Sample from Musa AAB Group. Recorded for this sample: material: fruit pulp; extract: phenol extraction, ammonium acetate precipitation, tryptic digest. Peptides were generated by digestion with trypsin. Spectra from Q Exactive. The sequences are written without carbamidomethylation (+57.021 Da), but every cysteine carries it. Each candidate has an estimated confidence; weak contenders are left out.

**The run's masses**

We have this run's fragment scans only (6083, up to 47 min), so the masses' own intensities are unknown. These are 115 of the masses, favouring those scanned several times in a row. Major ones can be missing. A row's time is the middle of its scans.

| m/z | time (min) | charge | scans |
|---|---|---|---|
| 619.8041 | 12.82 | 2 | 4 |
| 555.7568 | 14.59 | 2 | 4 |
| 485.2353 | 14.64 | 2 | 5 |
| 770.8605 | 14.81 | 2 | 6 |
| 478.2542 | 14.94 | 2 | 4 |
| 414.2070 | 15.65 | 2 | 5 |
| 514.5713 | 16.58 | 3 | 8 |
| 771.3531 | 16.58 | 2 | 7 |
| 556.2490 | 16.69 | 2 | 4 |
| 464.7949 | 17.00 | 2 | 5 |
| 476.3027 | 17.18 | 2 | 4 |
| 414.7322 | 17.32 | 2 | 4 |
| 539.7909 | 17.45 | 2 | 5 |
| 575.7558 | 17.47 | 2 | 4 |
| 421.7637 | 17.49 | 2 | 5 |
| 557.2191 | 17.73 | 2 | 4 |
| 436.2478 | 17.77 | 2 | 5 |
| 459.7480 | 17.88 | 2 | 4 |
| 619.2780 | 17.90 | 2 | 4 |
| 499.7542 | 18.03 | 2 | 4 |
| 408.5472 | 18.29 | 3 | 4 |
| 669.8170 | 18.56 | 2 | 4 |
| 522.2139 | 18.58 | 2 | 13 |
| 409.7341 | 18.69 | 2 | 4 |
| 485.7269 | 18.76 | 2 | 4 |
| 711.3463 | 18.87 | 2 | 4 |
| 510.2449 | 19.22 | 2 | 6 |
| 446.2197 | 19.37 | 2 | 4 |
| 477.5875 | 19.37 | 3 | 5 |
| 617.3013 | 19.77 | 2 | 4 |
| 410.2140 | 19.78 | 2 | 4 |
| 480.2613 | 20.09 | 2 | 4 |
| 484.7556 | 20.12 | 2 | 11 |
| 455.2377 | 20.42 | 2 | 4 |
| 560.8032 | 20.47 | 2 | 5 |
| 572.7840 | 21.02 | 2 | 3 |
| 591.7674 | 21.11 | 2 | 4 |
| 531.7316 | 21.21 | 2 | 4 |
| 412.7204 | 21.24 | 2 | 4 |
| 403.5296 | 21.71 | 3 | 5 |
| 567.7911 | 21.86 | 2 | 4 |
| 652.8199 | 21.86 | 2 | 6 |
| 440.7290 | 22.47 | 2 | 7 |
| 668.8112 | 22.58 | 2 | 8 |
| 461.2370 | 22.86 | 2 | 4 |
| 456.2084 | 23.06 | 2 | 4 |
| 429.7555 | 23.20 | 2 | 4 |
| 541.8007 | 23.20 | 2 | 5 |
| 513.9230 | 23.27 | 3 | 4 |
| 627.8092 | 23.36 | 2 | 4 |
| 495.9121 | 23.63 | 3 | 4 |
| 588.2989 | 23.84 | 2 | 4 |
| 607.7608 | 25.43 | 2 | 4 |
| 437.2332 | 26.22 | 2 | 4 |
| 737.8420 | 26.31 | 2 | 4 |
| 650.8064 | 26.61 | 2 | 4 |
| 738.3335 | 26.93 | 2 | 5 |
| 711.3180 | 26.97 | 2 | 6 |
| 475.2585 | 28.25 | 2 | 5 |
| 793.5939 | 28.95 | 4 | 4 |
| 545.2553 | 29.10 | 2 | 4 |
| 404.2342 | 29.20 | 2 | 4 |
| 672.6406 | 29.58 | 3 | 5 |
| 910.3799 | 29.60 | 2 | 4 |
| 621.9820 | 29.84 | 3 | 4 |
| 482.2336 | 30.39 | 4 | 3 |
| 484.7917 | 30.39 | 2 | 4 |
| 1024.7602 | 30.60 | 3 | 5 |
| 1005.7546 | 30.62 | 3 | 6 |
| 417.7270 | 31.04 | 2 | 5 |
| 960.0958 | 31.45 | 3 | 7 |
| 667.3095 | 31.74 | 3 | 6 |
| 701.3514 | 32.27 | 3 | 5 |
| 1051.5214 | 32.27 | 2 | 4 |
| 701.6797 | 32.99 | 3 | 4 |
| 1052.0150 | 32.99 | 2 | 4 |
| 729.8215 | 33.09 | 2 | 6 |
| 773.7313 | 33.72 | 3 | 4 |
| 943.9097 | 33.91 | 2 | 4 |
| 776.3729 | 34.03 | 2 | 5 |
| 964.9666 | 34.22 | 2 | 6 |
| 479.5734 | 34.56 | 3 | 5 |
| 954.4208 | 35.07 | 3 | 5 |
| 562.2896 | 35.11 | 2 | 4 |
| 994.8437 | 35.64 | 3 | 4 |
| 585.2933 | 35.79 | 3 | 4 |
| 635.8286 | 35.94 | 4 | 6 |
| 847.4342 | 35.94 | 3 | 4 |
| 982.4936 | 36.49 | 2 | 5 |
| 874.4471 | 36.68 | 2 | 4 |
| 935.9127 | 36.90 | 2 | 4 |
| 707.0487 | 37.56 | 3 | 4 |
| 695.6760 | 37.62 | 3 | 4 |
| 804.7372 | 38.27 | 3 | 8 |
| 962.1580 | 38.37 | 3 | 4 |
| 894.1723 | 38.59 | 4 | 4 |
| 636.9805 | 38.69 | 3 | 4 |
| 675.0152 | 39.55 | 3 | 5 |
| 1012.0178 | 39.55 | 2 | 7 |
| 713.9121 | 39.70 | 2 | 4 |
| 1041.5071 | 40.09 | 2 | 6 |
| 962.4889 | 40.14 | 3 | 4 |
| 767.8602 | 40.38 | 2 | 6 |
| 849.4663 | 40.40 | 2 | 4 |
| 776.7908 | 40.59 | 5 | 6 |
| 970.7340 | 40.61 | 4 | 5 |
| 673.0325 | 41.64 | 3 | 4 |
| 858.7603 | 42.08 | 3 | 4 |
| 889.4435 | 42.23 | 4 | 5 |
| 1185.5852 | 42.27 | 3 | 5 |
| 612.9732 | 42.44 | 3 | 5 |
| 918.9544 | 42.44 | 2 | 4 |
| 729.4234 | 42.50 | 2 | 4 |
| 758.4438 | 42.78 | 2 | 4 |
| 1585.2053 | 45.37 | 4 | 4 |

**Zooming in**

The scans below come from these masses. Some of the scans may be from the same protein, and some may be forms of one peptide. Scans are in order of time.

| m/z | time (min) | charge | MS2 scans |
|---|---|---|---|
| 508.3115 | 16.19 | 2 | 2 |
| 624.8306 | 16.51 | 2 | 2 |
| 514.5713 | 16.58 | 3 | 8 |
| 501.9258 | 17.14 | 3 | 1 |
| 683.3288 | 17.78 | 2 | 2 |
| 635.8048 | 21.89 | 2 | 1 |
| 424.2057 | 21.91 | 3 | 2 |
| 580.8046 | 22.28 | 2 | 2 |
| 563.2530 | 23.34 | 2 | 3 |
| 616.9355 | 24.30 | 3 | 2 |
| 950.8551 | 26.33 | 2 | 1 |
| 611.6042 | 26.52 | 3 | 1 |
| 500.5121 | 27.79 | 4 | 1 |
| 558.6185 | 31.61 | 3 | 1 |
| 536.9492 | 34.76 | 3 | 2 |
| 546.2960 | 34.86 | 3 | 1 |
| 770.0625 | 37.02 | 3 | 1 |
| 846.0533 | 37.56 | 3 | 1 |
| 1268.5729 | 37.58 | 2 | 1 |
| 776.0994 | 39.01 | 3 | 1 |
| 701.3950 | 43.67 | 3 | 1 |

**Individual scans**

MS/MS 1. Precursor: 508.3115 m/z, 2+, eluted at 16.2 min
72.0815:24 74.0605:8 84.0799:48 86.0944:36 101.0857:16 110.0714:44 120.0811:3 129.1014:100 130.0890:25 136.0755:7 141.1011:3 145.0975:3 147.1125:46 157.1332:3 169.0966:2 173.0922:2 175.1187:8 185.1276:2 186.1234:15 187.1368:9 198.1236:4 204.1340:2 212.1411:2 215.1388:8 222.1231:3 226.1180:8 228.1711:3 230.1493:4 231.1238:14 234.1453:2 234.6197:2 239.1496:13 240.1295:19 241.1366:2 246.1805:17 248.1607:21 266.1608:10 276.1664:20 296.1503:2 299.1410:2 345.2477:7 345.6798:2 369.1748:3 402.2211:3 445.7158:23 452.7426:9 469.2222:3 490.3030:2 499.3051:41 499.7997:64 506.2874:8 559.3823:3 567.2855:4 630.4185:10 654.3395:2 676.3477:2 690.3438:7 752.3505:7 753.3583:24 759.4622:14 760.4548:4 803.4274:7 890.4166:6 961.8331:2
Suggested sequence: QKEATIVVK - confident, 99%
From: (wild Malaysian banana) hypothetical protein (GSMUA_181570.1, A0A8D7AGM2, Musa acuminata)
Peak assignments: 72.0815 [imm V], 74.0605 [imm T], 84.0799 [imm K-NH3], 86.0944 [imm L/I], 129.1014 [y1-H2O], 147.1125 [y1], 228.1711 [y2-H2O], 239.1496 [b2-H2O], 240.1295 [b2-NH3], 246.1805 [y2], 345.2477 [y3], 369.1748 [b3-NH3], 499.3051 [precursor-H2O²⁺], 499.7997 [precursor-NH3²⁺], 559.3823 [y5], 630.4185 [y6], 654.3395 [b6-NH3], 759.4622 [y7]

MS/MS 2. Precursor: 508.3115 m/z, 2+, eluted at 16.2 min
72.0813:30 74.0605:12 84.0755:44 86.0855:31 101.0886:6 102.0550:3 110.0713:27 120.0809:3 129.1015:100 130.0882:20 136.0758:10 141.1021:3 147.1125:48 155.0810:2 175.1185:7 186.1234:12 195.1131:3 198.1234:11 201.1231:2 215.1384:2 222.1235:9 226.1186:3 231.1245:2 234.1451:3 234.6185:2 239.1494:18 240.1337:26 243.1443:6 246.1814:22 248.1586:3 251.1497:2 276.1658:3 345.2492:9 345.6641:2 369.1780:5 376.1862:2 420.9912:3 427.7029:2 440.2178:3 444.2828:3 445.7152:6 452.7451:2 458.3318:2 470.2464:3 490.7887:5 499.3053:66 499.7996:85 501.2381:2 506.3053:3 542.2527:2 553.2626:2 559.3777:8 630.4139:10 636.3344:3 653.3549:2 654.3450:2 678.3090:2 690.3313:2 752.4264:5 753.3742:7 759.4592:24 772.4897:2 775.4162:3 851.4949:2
The same precursor as scan 1 and at about the same time. Recurring here: that scan's y1, y2, y3, y5, y6 and y7.
Suggested sequence: QKEATIVVK - confident, 99%
From: (wild Malaysian banana) hypothetical protein (GSMUA_181570.1, A0A8D7AGM2, Musa acuminata)
Peak assignments: 72.0813 [imm V], 74.0605 [imm T], 102.0550 [imm E], 129.1015 [y1-H2O], 130.0882 [y1-NH3], 147.1125 [y1], 215.1384 [internal TI], 239.1494 [b2-H2O], 240.1337 [b2-NH3], 246.1814 [y2], 345.2492 [y3], 369.1780 [b3-NH3], 440.2178 [b4-NH3], 444.2828 [y8²⁺], 458.3318 [y4], 499.3053 [precursor-H2O²⁺], 499.7996 [precursor-NH3²⁺], 559.3777 [y5], 630.4139 [y6], 653.3549 [b6-H2O], 654.3450 [b6-NH3], 752.4264 [b7-H2O], 759.4592 [y7], 851.4949 [b8-H2O]

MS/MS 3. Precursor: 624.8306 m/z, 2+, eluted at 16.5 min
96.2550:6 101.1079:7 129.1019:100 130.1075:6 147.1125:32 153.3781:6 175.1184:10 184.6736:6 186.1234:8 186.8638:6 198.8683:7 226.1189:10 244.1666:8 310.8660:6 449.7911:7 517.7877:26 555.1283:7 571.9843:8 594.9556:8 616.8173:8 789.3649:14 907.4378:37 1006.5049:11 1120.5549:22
Suggested sequence: unidentified

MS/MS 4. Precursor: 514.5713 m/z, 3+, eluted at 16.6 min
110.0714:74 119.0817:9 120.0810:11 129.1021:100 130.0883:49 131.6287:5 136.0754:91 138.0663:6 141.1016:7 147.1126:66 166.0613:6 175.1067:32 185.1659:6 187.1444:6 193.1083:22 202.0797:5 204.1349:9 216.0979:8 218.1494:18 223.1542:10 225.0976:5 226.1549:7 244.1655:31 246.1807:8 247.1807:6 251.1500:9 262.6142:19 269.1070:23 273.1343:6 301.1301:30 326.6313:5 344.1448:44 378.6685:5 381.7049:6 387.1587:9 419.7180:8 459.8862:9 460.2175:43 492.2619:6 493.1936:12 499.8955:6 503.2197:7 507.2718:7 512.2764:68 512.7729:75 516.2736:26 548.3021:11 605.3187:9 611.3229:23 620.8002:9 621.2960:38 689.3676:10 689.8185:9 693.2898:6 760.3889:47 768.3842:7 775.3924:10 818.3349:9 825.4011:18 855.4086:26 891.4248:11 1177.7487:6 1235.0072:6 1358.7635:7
Suggested sequence: unknown

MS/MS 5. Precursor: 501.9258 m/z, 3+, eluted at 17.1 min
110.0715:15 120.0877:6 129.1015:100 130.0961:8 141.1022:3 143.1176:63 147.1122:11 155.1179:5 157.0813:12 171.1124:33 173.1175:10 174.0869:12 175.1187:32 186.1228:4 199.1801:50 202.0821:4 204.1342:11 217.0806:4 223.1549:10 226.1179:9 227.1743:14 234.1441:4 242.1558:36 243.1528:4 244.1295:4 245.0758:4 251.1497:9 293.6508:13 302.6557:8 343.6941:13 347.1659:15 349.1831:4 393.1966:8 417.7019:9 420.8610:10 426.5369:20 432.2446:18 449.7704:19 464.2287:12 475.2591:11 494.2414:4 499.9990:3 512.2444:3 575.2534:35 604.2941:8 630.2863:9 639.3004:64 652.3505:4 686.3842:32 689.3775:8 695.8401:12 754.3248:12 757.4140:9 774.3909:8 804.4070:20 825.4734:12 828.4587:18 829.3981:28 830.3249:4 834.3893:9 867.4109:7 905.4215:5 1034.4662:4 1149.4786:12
Suggested sequence: LLKDEATEEKGDR - confident, 99%
From: CCT-beta (GSMUA_59010.1, A0A8D7B5Q0, Musa acuminata)
Peak assignments: 174.0869 [y3²⁺], 175.1187 [y1], 199.1801 [a2], 227.1743 [b2], 293.6508 [y5-H2O²⁺], 302.6557 [y5²⁺], 347.1659 [y3], 417.7019 [y7²⁺], 426.5369 [y11³⁺], 464.2287 [y12³⁺], 475.2591 [y4], 575.2534 [y10²⁺], 604.2941 [y5], 630.2863 [y11-H2O²⁺], 639.3004 [y11²⁺], 695.8401 [y12²⁺], 834.3893 [y7], 905.4215 [y8], 1034.4662 [y9]

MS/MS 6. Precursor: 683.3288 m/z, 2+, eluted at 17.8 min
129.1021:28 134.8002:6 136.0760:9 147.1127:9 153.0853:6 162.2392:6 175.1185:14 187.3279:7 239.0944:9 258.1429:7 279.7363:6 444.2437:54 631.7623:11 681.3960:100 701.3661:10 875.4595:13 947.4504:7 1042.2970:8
Suggested sequence: no peptide assigned

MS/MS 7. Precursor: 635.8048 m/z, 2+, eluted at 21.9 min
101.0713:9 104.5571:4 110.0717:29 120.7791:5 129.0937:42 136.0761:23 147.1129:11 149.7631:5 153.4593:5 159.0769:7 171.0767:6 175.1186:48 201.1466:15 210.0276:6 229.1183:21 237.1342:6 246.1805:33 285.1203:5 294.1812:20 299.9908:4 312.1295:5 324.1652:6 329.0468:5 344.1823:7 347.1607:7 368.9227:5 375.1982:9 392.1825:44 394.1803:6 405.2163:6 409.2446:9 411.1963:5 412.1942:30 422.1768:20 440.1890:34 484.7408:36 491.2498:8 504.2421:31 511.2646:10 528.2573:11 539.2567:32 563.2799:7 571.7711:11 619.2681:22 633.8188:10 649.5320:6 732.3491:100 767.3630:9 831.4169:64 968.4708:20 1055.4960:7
Suggested sequence: GASSHVLDEAER - confident, 99%
From: CCT-beta (GSMUA_59010.1, A0A8D7B5Q0, Musa acuminata)
Peak assignments: 101.0713 [a2], 110.0717 [imm H], 159.0769 [internal AS], 175.1186 [y1], 229.1183 [internal LD], 237.1342 [internal HV], 285.1203 [b4-H2O], 312.1295 [internal SSH], 324.1652 [internal SHV], 375.1982 [y3], 411.1963 [internal SSHV], 412.1942 [a5], 422.1768 [b5-H2O], 440.1890 [b5], 484.7408 [y8²⁺], 504.2421 [y4], 528.2573 [y9²⁺], 539.2567 [b6], 571.7711 [y10²⁺], 619.2681 [y5], 732.3491 [y6], 767.3630 [b8], 831.4169 [y7], 968.4708 [y8], 1055.4960 [y9]

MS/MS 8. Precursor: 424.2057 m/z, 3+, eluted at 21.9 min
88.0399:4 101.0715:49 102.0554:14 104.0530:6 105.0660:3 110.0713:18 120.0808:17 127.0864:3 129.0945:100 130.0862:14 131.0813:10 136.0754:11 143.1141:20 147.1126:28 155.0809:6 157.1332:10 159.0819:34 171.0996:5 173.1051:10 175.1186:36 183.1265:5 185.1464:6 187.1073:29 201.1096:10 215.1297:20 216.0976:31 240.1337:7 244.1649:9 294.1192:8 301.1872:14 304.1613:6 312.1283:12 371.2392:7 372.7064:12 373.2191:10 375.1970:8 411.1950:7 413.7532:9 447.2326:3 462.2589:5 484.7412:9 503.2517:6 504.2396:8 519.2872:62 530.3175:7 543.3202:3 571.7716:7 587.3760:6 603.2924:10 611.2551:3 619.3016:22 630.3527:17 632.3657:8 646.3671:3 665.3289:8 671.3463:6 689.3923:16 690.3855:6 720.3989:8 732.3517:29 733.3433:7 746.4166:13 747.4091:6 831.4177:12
The same neutral mass as scan 7, at another charge and at about the same time. The peaks in common include that scan's y1, y3, y4, y6, y7, y8²⁺ and y10²⁺.
Suggested sequence: GASSHVLDEAER - confident, 99%
From: CCT-beta (GSMUA_59010.1, A0A8D7B5Q0, Musa acuminata)
Peak assignments: 88.0399 [imm D], 101.0715 [a2], 102.0554 [imm E], 110.0713 [imm H], 175.1186 [y1], 216.0976 [b3], 294.1192 [internal SSH-H2O], 304.1613 [y2], 312.1283 [internal SSH], 375.1970 [y3], 411.1950 [internal SSHV], 484.7412 [y8²⁺], 504.2396 [y4], 571.7716 [y10²⁺], 732.3517 [y6], 831.4177 [y7]

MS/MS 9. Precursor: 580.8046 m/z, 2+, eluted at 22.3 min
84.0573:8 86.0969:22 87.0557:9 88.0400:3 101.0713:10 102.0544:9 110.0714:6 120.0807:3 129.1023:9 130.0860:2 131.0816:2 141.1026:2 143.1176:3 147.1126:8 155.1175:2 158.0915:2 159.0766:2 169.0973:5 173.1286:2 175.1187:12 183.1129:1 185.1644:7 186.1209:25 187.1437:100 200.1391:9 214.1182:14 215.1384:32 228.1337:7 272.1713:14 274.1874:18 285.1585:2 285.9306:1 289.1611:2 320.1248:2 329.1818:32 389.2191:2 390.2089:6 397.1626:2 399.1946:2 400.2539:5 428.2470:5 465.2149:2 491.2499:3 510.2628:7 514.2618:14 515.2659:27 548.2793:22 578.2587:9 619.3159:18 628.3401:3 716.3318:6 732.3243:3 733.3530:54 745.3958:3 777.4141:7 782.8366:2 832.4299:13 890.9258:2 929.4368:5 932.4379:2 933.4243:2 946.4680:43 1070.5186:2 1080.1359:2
Suggested sequence: no confident match

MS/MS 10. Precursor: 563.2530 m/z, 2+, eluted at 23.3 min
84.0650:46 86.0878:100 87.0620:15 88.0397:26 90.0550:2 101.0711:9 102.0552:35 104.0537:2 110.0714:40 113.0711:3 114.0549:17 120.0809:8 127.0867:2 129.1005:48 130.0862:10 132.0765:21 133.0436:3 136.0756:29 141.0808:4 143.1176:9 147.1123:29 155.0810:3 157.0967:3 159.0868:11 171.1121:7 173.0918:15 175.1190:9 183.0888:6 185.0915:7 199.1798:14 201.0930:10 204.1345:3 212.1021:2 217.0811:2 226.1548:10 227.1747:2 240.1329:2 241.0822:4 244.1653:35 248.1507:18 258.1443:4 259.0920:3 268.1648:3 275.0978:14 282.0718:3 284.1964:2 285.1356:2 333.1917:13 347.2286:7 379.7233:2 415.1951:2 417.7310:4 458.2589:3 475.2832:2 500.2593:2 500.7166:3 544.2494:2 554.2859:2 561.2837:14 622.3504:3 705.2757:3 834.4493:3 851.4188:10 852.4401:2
Suggested sequence: none found

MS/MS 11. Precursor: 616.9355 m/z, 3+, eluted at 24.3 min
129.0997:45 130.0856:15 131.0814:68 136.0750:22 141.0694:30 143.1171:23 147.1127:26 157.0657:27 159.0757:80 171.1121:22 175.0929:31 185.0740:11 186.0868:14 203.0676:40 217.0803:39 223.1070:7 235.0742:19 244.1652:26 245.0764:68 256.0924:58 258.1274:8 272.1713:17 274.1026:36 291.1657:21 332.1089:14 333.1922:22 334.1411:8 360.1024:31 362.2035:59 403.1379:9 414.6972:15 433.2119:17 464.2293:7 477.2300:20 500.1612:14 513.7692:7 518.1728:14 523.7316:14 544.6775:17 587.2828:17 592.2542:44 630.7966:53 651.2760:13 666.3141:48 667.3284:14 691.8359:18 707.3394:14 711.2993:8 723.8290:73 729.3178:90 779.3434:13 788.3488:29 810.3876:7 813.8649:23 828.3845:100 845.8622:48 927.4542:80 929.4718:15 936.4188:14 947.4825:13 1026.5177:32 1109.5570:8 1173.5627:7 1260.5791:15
Suggested sequence: ASDEDASM(+15.99)VVVHDDAGSK - confident, 99%
From: (wild Malaysian banana) hypothetical protein (GSMUA_272230.1, A0A804J6I0, Musa acuminata)
Peak assignments: 130.0856 [y1-NH3], 131.0814 [a2], 147.1127 [y1], 159.0757 [b2], 203.0676 [internal SD], 217.0803 [internal DE-CO], 235.0742 [internal SM(+15.99)], 245.0764 [internal DE], 256.0924 [b3-H2O], 274.1026 [b3], 291.1657 [y3], 332.1089 [internal SDE], 334.1411 [internal SM(+15.99)V], 360.1024 [internal DED], 362.2035 [y4], 414.6972 [y8²⁺], 433.2119 [internal SM(+15.99)VV], 464.2293 [y9²⁺], 477.2300 [y5], 500.1612 [b5-H2O], 513.7692 [y10²⁺], 518.1728 [b5], 587.2828 [y11²⁺], 592.2542 [y6], 630.7966 [y12²⁺], 666.3141 [y13²⁺], 711.2993 [y7-H2O], 723.8290 [y14²⁺], 729.3178 [y7], 779.3434 [y15-H2O²⁺], 788.3488 [y15²⁺], 813.8649 [y16-CH4SO²⁺], 828.3845 [y8], 845.8622 [y16²⁺], 927.4542 [y9], 1026.5177 [y10], 1109.5570 [y11-CH4SO], 1173.5627 [y11], 1260.5791 [y12]

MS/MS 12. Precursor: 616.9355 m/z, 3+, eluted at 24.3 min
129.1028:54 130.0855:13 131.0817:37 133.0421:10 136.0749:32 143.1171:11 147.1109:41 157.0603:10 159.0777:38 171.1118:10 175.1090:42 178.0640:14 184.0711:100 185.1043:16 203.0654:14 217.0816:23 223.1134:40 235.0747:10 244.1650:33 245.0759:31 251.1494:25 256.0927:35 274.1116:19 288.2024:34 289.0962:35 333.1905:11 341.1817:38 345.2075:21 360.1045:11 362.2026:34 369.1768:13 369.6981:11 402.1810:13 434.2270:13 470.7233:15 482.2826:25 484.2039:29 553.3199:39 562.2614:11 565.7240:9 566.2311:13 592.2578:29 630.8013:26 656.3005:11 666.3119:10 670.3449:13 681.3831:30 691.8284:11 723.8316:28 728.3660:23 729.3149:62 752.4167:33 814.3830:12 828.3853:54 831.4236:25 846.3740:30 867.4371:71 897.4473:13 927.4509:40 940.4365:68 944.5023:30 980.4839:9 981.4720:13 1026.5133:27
Same precursor as scan 11 and at about the same time. Shared peaks include that scan's y6, y7, y8, y9, y10, y12²⁺, y13²⁺ and y14²⁺.
Suggested sequence: ASDEDASM(+15.99)VVVHDDAGSK - confident, 99%
From: (wild Malaysian banana) hypothetical protein (GSMUA_272230.1, A0A804J6I0, Musa acuminata)
Peak assignments: 129.1028 [y1-H2O], 130.0855 [y1-NH3], 131.0817 [a2], 147.1109 [y1], 159.0777 [b2], 256.0927 [b3-H2O], 360.1045 [internal DED], 362.2026 [y4], 592.2578 [y6], 630.8013 [y12²⁺], 666.3119 [y13²⁺], 691.8284 [y14-CH4SO²⁺], 723.8316 [y14²⁺], 729.3149 [y7], 828.3853 [y8], 927.4509 [y9], 1026.5133 [y10]

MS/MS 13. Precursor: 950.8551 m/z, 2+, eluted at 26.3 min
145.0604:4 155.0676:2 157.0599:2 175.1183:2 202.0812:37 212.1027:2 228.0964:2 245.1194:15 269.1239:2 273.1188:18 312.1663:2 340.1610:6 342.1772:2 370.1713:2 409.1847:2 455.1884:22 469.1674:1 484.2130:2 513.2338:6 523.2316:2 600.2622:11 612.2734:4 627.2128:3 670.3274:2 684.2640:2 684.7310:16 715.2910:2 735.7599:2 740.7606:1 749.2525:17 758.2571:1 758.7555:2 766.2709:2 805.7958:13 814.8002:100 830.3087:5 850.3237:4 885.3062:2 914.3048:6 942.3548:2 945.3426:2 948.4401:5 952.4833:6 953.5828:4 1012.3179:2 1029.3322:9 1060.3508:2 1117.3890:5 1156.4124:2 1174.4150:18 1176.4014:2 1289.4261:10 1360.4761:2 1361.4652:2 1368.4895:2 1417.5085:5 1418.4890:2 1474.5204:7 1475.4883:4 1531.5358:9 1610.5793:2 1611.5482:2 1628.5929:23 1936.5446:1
Suggested sequence: SGGAPGGGADGGDDDDSHDEL - confident, 99%
From: (wild Malaysian banana) hypothetical protein (GSMUA_242790.1, A0A804KN50, Musa acuminata)
Peak assignments: 145.0604 [b2], 202.0812 [b3], 212.1027 [internal PGG], 269.1239 [internal PGGG], 273.1188 [b4], 340.1610 [internal PGGGA], 342.1772 [a5], 370.1713 [b5], 409.1847 [b6-H2O], 455.1884 [internal PGGGAD], 469.1674 [internal SHDE], 484.2130 [b7], 513.2338 [y4], 523.2316 [b8-H2O], 600.2622 [y5], 612.2734 [b9], 715.2910 [y6], 766.2709 [y16²⁺], 805.7958 [y17-H2O²⁺], 814.8002 [y17²⁺], 830.3087 [y7], 850.3237 [y18²⁺], 885.3062 [b20²⁺], 942.3548 [precursor-NH3²⁺], 945.3426 [y8], 1117.3890 [y10], 1156.4124 [y11-H2O], 1174.4150 [y11], 1289.4261 [y12], 1360.4761 [y13], 1417.5085 [y14], 1474.5204 [y15], 1531.5358 [y16], 1610.5793 [y17-H2O], 1628.5929 [y17]

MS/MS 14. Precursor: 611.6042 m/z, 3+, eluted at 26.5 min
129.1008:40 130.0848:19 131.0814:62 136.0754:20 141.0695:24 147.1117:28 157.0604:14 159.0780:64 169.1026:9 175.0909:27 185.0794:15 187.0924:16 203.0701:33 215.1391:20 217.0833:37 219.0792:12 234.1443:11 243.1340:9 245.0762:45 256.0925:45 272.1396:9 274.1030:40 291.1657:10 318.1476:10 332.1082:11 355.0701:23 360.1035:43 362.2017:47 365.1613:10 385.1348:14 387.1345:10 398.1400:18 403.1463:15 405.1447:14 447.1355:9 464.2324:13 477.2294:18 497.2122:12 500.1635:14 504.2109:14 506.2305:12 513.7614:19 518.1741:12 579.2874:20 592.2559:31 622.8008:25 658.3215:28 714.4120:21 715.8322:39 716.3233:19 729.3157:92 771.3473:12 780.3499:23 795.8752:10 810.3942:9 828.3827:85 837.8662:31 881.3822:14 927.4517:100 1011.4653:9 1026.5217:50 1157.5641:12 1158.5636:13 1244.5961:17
Compared with scan 11, this peptide measures about 15.99 Da lighter. Shared peaks include that scan's y5, y6, y7, y8, y9, y9²⁺, y10 and y10²⁺. Moved by the same mass, divided by the ion's charge: scan 11's y11 to 1157.5641, y11²⁺ to 579.2874, y12 to 1244.5961, y12²⁺ to 622.8008, y13²⁺ to 658.3215.
Suggested sequence: ASDEDASMVVVHDDAGSK - confident, 99%
From: (wild Malaysian banana) hypothetical protein (GSMUA_272230.1, A0A804J6I0, Musa acuminata)
Peak assignments: 129.1008 [y1-H2O], 130.0848 [y1-NH3], 131.0814 [a2], 147.1117 [y1], 159.0780 [b2], 217.0833 [internal DE-CO], 219.0792 [internal SM], 234.1443 [y2], 245.0762 [internal DE], 256.0925 [b3-H2O], 274.1030 [b3], 291.1657 [y3], 318.1476 [internal SMV], 332.1082 [internal SDE], 360.1035 [internal DED], 362.2017 [y4], 365.1613 [y7²⁺], 385.1348 [b4-H2O], 403.1463 [b4], 405.1447 [internal DASM], 447.1355 [internal SDED], 464.2324 [y9²⁺], 477.2294 [y5], 500.1635 [b5-H2O], 513.7614 [y10²⁺], 518.1741 [b5], 579.2874 [y11²⁺], 592.2559 [y6], 622.8008 [y12²⁺], 658.3215 [y13²⁺], 715.8322 [y14²⁺], 729.3157 [y7], 771.3473 [y15-H2O²⁺], 780.3499 [y15²⁺], 828.3827 [y8], 837.8662 [y16²⁺], 881.3822 [y17²⁺], 927.4517 [y9], 1026.5217 [y10], 1157.5641 [y11], 1158.5636 [y11+i], 1244.5961 [y12]

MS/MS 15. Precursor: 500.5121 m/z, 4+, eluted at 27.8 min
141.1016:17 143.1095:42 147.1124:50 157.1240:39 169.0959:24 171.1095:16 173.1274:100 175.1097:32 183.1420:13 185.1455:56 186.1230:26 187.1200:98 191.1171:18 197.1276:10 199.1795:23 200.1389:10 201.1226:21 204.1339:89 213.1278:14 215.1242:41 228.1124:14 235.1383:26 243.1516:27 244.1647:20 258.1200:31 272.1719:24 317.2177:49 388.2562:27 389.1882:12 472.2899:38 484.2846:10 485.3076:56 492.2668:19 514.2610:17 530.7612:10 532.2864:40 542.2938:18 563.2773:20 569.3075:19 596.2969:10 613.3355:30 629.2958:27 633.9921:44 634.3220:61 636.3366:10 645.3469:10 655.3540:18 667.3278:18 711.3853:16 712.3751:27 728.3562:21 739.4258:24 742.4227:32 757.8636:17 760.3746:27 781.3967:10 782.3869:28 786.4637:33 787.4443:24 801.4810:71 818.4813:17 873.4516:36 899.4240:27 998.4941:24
Suggested sequence: unknown

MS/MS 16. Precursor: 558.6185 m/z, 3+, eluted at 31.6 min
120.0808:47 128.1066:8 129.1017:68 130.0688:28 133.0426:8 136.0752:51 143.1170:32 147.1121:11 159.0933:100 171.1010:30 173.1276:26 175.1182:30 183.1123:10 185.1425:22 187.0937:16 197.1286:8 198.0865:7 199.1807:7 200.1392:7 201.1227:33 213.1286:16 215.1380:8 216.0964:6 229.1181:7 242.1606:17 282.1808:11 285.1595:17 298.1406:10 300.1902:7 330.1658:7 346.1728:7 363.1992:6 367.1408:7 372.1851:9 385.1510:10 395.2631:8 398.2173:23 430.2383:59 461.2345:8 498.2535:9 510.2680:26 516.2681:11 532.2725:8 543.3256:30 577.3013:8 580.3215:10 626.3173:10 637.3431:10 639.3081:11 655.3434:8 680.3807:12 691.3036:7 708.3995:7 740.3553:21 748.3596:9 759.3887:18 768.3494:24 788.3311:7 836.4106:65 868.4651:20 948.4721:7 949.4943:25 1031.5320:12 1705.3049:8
Suggested sequence: QSWAAVYSTHLPTGR - confident, 99%
From: (wild Malaysian banana) hypothetical protein (GSMUA_341650.1, A0A804K465, Musa acuminata)
Peak assignments: 136.0752 [imm Y], 159.0933 [imm W], 175.1182 [y1], 198.0865 [b2-H2O], 216.0964 [b2], 385.1510 [b3-NH3], 430.2383 [y4], 516.2681 [y9²⁺], 543.3256 [y5], 680.3807 [y6], 868.4651 [y8], 1031.5320 [y9]

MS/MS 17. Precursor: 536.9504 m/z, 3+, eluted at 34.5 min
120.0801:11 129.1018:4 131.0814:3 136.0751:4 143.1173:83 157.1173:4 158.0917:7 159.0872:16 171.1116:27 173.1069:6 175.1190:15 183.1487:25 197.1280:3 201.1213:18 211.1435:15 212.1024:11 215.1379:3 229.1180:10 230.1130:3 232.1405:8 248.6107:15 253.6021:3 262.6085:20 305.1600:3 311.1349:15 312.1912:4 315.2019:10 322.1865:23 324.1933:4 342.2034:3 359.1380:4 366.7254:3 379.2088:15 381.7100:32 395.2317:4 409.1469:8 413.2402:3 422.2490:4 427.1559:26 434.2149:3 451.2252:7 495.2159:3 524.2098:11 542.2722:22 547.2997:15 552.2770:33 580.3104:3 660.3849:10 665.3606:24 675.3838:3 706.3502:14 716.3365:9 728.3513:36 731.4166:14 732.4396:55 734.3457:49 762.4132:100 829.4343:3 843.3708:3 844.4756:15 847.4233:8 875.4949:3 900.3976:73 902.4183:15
Suggested sequence: HSDSPPLIPLTEFR - confident, 99%
From: (wild Malaysian banana) hypothetical protein (GSMUA_181570.1, A0A8D7AGM2, Musa acuminata)
Peak assignments: 120.0801 [imm F], 158.0917 [y1-NH3], 175.1190 [y1], 183.1487 [internal PL-CO], 197.1280 [internal LT-H2O], 211.1435 [internal PL], 215.1379 [internal LT], 253.6021 [b5-H2O²⁺], 262.6085 [b5²⁺], 305.1600 [y2-NH3], 311.1349 [b6²⁺], 312.1912 [internal PLT], 322.1865 [y2], 381.7100 [y6²⁺], 409.1469 [b4-H2O], 427.1559 [b4], 451.2252 [y3], 524.2098 [b5], 552.2770 [y4], 665.3606 [y5], 706.3502 [a7], 716.3365 [b7-H2O], 734.3457 [b7], 762.4132 [y6], 847.4233 [b8], 875.4949 [y7]

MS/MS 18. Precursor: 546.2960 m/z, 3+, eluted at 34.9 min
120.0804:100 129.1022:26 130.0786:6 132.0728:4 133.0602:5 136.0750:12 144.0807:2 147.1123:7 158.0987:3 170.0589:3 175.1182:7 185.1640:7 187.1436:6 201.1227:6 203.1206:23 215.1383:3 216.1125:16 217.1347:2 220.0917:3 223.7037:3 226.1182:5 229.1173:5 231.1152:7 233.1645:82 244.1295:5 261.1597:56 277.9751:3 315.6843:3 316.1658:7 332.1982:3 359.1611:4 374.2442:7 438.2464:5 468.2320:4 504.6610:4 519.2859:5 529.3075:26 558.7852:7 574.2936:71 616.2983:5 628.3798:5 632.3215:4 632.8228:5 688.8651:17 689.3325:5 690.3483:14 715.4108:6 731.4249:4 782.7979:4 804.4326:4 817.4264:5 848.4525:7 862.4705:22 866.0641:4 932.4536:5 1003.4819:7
Suggested sequence: FLLFLADKDPSTNR - confident, 99%
From: Thioredoxin-like protein Clot (GSMUA_106810.1, A0A804IJU0, Musa acuminata)
Peak assignments: 120.0804 [imm F], 175.1182 [y1], 233.1645 [a2], 244.1295 [internal DK], 261.1597 [b2], 332.1982 [internal FLA], 374.2442 [b3], 558.7852 [y10²⁺], 574.2936 [y5], 632.3215 [y11²⁺], 632.8228 [y11²⁺+i], 688.8651 [y12²⁺], 689.3325 [y6], 817.4264 [y7], 932.4536 [y8], 1003.4819 [y9]

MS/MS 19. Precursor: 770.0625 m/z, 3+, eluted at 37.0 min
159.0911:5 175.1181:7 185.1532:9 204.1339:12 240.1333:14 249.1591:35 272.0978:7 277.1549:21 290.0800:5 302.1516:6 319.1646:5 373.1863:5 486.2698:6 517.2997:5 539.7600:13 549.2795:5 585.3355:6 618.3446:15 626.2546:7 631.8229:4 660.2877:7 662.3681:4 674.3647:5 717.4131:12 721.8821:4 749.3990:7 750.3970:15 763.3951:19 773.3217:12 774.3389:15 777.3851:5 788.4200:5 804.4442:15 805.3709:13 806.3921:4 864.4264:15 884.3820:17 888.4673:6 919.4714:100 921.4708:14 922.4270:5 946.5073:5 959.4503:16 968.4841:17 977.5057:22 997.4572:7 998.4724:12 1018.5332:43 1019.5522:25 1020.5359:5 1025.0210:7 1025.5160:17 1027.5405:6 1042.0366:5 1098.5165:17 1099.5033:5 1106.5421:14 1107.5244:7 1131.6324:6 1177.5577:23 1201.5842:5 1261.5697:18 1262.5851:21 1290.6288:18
Suggested sequence: EKLCEAVEELKLDSLVMGSR at M+2 - confident, 99%
From: (wild Malaysian banana) hypothetical protein (GSMUA_181570.1, A0A8D7AGM2, Musa acuminata)
Peak assignments: 175.1181 [y1], 240.1333 [b2-H2O], 302.1516 [y3-NH3], 549.2795 [y5], 662.3681 [y6], 674.3647 [y12²⁺], 721.8821 [b12²⁺], 749.3990 [y7], 750.3970 [y7+i], 763.3951 [precursor-H2O³⁺], 788.4200 [y14²⁺], 864.4264 [y8], 888.4673 [y16²⁺], 959.4503 [b8], 968.4841 [y17²⁺], 977.5057 [y9], 1025.0210 [y18²⁺], 1025.5160 [y18²⁺+i], 1201.5842 [b10]

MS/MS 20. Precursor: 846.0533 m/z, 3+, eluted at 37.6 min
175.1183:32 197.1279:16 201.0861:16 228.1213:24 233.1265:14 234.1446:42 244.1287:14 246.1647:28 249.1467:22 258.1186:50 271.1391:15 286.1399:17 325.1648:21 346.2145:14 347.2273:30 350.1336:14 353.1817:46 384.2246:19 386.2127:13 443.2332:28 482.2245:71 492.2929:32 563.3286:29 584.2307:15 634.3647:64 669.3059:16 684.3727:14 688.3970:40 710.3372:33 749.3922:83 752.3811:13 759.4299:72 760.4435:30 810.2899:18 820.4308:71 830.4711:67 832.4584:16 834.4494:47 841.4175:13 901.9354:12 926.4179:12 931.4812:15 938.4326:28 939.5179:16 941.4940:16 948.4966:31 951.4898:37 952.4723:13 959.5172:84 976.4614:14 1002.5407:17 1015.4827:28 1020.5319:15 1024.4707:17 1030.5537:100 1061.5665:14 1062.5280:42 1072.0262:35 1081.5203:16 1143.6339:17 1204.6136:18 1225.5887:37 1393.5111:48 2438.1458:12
Suggested sequence: SSYGEGDNPDGGEQIAEAANNLLSK - fairly confident, 90%
From: (wild Malaysian banana) hypothetical protein (GSMUA_272230.1, A0A804J6I0, Musa acuminata)
Peak assignments: 234.1446 [y2], 347.2273 [y3], 350.1336 [internal YGE], 584.2307 [internal PDGGEQ], 688.3970 [y6], 759.4299 [y7], 810.2899 [b8], 830.4711 [y8], 941.4940 [y9-H2O], 959.5172 [y9], 1030.5537 [y10], 1143.6339 [y11], 1393.5111 [b14]

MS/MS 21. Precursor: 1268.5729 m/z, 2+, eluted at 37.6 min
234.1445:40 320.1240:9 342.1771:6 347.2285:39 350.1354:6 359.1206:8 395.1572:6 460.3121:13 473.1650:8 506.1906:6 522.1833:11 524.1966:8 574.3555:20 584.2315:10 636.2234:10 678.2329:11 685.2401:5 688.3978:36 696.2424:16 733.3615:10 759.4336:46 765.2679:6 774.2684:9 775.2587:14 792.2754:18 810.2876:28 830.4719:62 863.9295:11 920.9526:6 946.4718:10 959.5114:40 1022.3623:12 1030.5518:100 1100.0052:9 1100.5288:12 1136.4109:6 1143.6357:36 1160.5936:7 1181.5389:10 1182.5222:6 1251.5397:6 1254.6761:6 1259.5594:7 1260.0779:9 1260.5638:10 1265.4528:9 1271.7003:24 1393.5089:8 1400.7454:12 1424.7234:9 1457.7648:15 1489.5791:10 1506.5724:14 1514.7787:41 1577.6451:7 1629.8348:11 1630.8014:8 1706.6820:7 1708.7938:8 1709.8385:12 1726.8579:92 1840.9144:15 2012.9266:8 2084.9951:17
The same neutral mass as scan 20, at another charge and at about the same time. Shared peaks include that scan's y2, y3, y6, y7, y8, y9, y10 and y11.
Suggested sequence: SSYGEGDNPDGGEQIAEAANNLLSK - confident, 99%
From: (wild Malaysian banana) hypothetical protein (GSMUA_272230.1, A0A804J6I0, Musa acuminata)
Peak assignments: 234.1445 [y2], 320.1240 [b3-H2O], 342.1771 [internal NNL], 347.2285 [y3], 350.1354 [internal YGE], 359.1206 [internal GEGD], 395.1572 [b4], 460.3121 [y4], 506.1906 [b5-H2O], 524.1966 [b5], 574.3555 [y5], 584.2315 [internal PDGGEQ], 678.2329 [b7-H2O], 688.3978 [y6], 696.2424 [b7], 759.4336 [y7], 792.2754 [b8-H2O], 810.2876 [b8], 830.4719 [y8], 863.9295 [y17²⁺], 920.9526 [y18²⁺], 959.5114 [y9], 1022.3623 [b10], 1030.5518 [y10], 1100.0052 [y22²⁺], 1136.4109 [b12], 1143.6357 [y11], 1181.5389 [y23²⁺], 1254.6761 [y12-NH3], 1259.5594 [precursor-H2O²⁺], 1265.4528 [b13], 1271.7003 [y12], 1393.5089 [b14], 1400.7454 [y13], 1457.7648 [y14], 1489.5791 [b15-NH3], 1514.7787 [y15], 1577.6451 [b16], 1706.6820 [b17], 1709.8385 [y17-NH3], 1726.8579 [y17], 1840.9144 [y18], 2012.9266 [y20]

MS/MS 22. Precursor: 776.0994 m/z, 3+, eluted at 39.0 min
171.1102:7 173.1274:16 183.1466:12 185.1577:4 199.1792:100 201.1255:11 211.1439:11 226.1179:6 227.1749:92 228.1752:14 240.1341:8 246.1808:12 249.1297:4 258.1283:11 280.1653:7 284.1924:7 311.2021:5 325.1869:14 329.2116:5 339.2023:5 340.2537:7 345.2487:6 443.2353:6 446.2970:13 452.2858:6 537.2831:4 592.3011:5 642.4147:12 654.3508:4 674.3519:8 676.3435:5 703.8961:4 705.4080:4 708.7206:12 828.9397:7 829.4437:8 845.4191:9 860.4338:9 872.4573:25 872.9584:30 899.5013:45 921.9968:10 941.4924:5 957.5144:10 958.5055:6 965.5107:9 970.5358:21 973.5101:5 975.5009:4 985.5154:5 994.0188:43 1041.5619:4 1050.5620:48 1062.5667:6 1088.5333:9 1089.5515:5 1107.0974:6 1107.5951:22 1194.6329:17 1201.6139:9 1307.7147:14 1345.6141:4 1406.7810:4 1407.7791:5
Suggested sequence: ILLGSVSSYVLSHAPCPVTVVK - confident, 99%
From: (wild Malaysian banana) hypothetical protein (GSMUA_181570.1, A0A8D7AGM2, Musa acuminata)
Peak assignments: 173.1274 [y3²⁺], 199.1792 [a2], 227.1749 [b2], 246.1808 [y2], 340.2537 [b3], 345.2487 [y3], 446.2970 [y4], 642.4147 [y6], 654.3508 [y12²⁺], 703.8961 [y13²⁺], 828.9397 [y15²⁺], 829.4437 [y15²⁺+i], 872.4573 [y16²⁺], 872.9584 [y16²⁺+i], 899.5013 [y8], 921.9968 [y17²⁺], 965.5107 [y18²⁺], 970.5358 [y9], 985.5154 [y19-NH3²⁺], 994.0188 [y19²⁺], 1041.5619 [y20-H2O²⁺], 1050.5620 [y20²⁺], 1107.0974 [y21²⁺], 1107.5951 [y10], 1194.6329 [y11], 1307.7147 [y12], 1406.7810 [y13], 1407.7791 [y13+i]

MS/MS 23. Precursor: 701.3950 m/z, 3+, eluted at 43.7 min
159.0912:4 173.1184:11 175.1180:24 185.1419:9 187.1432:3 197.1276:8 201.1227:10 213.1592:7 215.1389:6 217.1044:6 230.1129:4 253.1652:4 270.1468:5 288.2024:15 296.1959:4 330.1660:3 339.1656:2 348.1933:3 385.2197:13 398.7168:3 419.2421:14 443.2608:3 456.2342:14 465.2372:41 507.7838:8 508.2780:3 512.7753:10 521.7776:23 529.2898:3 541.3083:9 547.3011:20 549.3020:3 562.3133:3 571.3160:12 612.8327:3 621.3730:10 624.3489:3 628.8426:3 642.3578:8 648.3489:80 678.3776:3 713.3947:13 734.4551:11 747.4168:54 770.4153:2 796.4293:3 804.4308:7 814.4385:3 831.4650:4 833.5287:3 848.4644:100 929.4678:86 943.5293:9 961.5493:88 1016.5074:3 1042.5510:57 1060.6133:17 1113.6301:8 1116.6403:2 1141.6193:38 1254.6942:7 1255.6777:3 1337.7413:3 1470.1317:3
Suggested sequence: unassigned

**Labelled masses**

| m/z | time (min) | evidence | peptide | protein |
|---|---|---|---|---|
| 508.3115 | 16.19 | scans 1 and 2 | QKEATIVVK | (wild Malaysian banana) hypothetical protein (A0A8D7AGM2) |
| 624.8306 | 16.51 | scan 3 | unknown | - |
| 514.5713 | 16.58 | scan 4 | unknown | - |
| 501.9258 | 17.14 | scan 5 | LLKDEATEEKGDR | CCT-beta (A0A8D7B5Q0) |
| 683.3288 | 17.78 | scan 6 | unknown | - |
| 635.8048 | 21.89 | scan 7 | GASSHVLDEAER | CCT-beta (A0A8D7B5Q0) |
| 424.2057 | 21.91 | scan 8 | GASSHVLDEAER | CCT-beta (A0A8D7B5Q0) |
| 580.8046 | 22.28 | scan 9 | unknown | - |
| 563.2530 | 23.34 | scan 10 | unknown | - |
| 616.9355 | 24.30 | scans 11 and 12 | ASDEDASM(+15.99)VVVHDDAGSK | (wild Malaysian banana) hypothetical protein (A0A804J6I0) |
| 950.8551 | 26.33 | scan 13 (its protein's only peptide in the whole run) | SGGAPGGGADGGDDDDSHDEL | (wild Malaysian banana) hypothetical protein (A0A804KN50) (rests on one peptide) |
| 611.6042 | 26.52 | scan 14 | ASDEDASMVVVHDDAGSK | (wild Malaysian banana) hypothetical protein (A0A804J6I0) |
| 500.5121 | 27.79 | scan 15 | unknown | - |
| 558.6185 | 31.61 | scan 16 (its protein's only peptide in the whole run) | QSWAAVYSTHLPTGR | (wild Malaysian banana) hypothetical protein (A0A804K465) (rests on one peptide) |
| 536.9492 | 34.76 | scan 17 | HSDSPPLIPLTEFR | (wild Malaysian banana) hypothetical protein (A0A8D7AGM2) |
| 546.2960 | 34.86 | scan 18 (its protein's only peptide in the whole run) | FLLFLADKDPSTNR | Thioredoxin-like protein Clot (A0A804IJU0) (rests on one peptide) |
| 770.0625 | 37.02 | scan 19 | EKLCEAVEELKLDSLVMGSR at M+2 | (wild Malaysian banana) hypothetical protein (A0A8D7AGM2) |
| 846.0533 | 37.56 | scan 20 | SSYGEGDNPDGGEQIAEAANNLLSK | (wild Malaysian banana) hypothetical protein (A0A804J6I0) |
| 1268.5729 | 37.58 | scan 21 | SSYGEGDNPDGGEQIAEAANNLLSK | (wild Malaysian banana) hypothetical protein (A0A804J6I0) |
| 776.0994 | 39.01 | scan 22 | ILLGSVSSYVLSHAPCPVTVVK | (wild Malaysian banana) hypothetical protein (A0A8D7AGM2) |
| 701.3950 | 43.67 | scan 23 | unknown | - |

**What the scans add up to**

- Scans 1, 2, 17, 19 and 22: 4 peptides of (wild Malaysian banana) hypothetical protein (GSMUA_181570.1, A0A8D7AGM2, Musa acuminata). These scans cover residues 51-64, 90-98, 106-125 and 133-154 of its 160 residues.
- Scans 5, 7 and 8: 2 peptides of CCT-beta (GSMUA_59010.1, A0A8D7B5Q0, Musa acuminata). These scans cover residues 6-18 and 374-385 of its 529 residues.
- Scans 11, 12, 14, 20 and 21: 2 peptides of (wild Malaysian banana) hypothetical protein (GSMUA_272230.1, A0A804J6I0, Musa acuminata). These scans cover residues 73-90 and 101-125 of its 211 residues.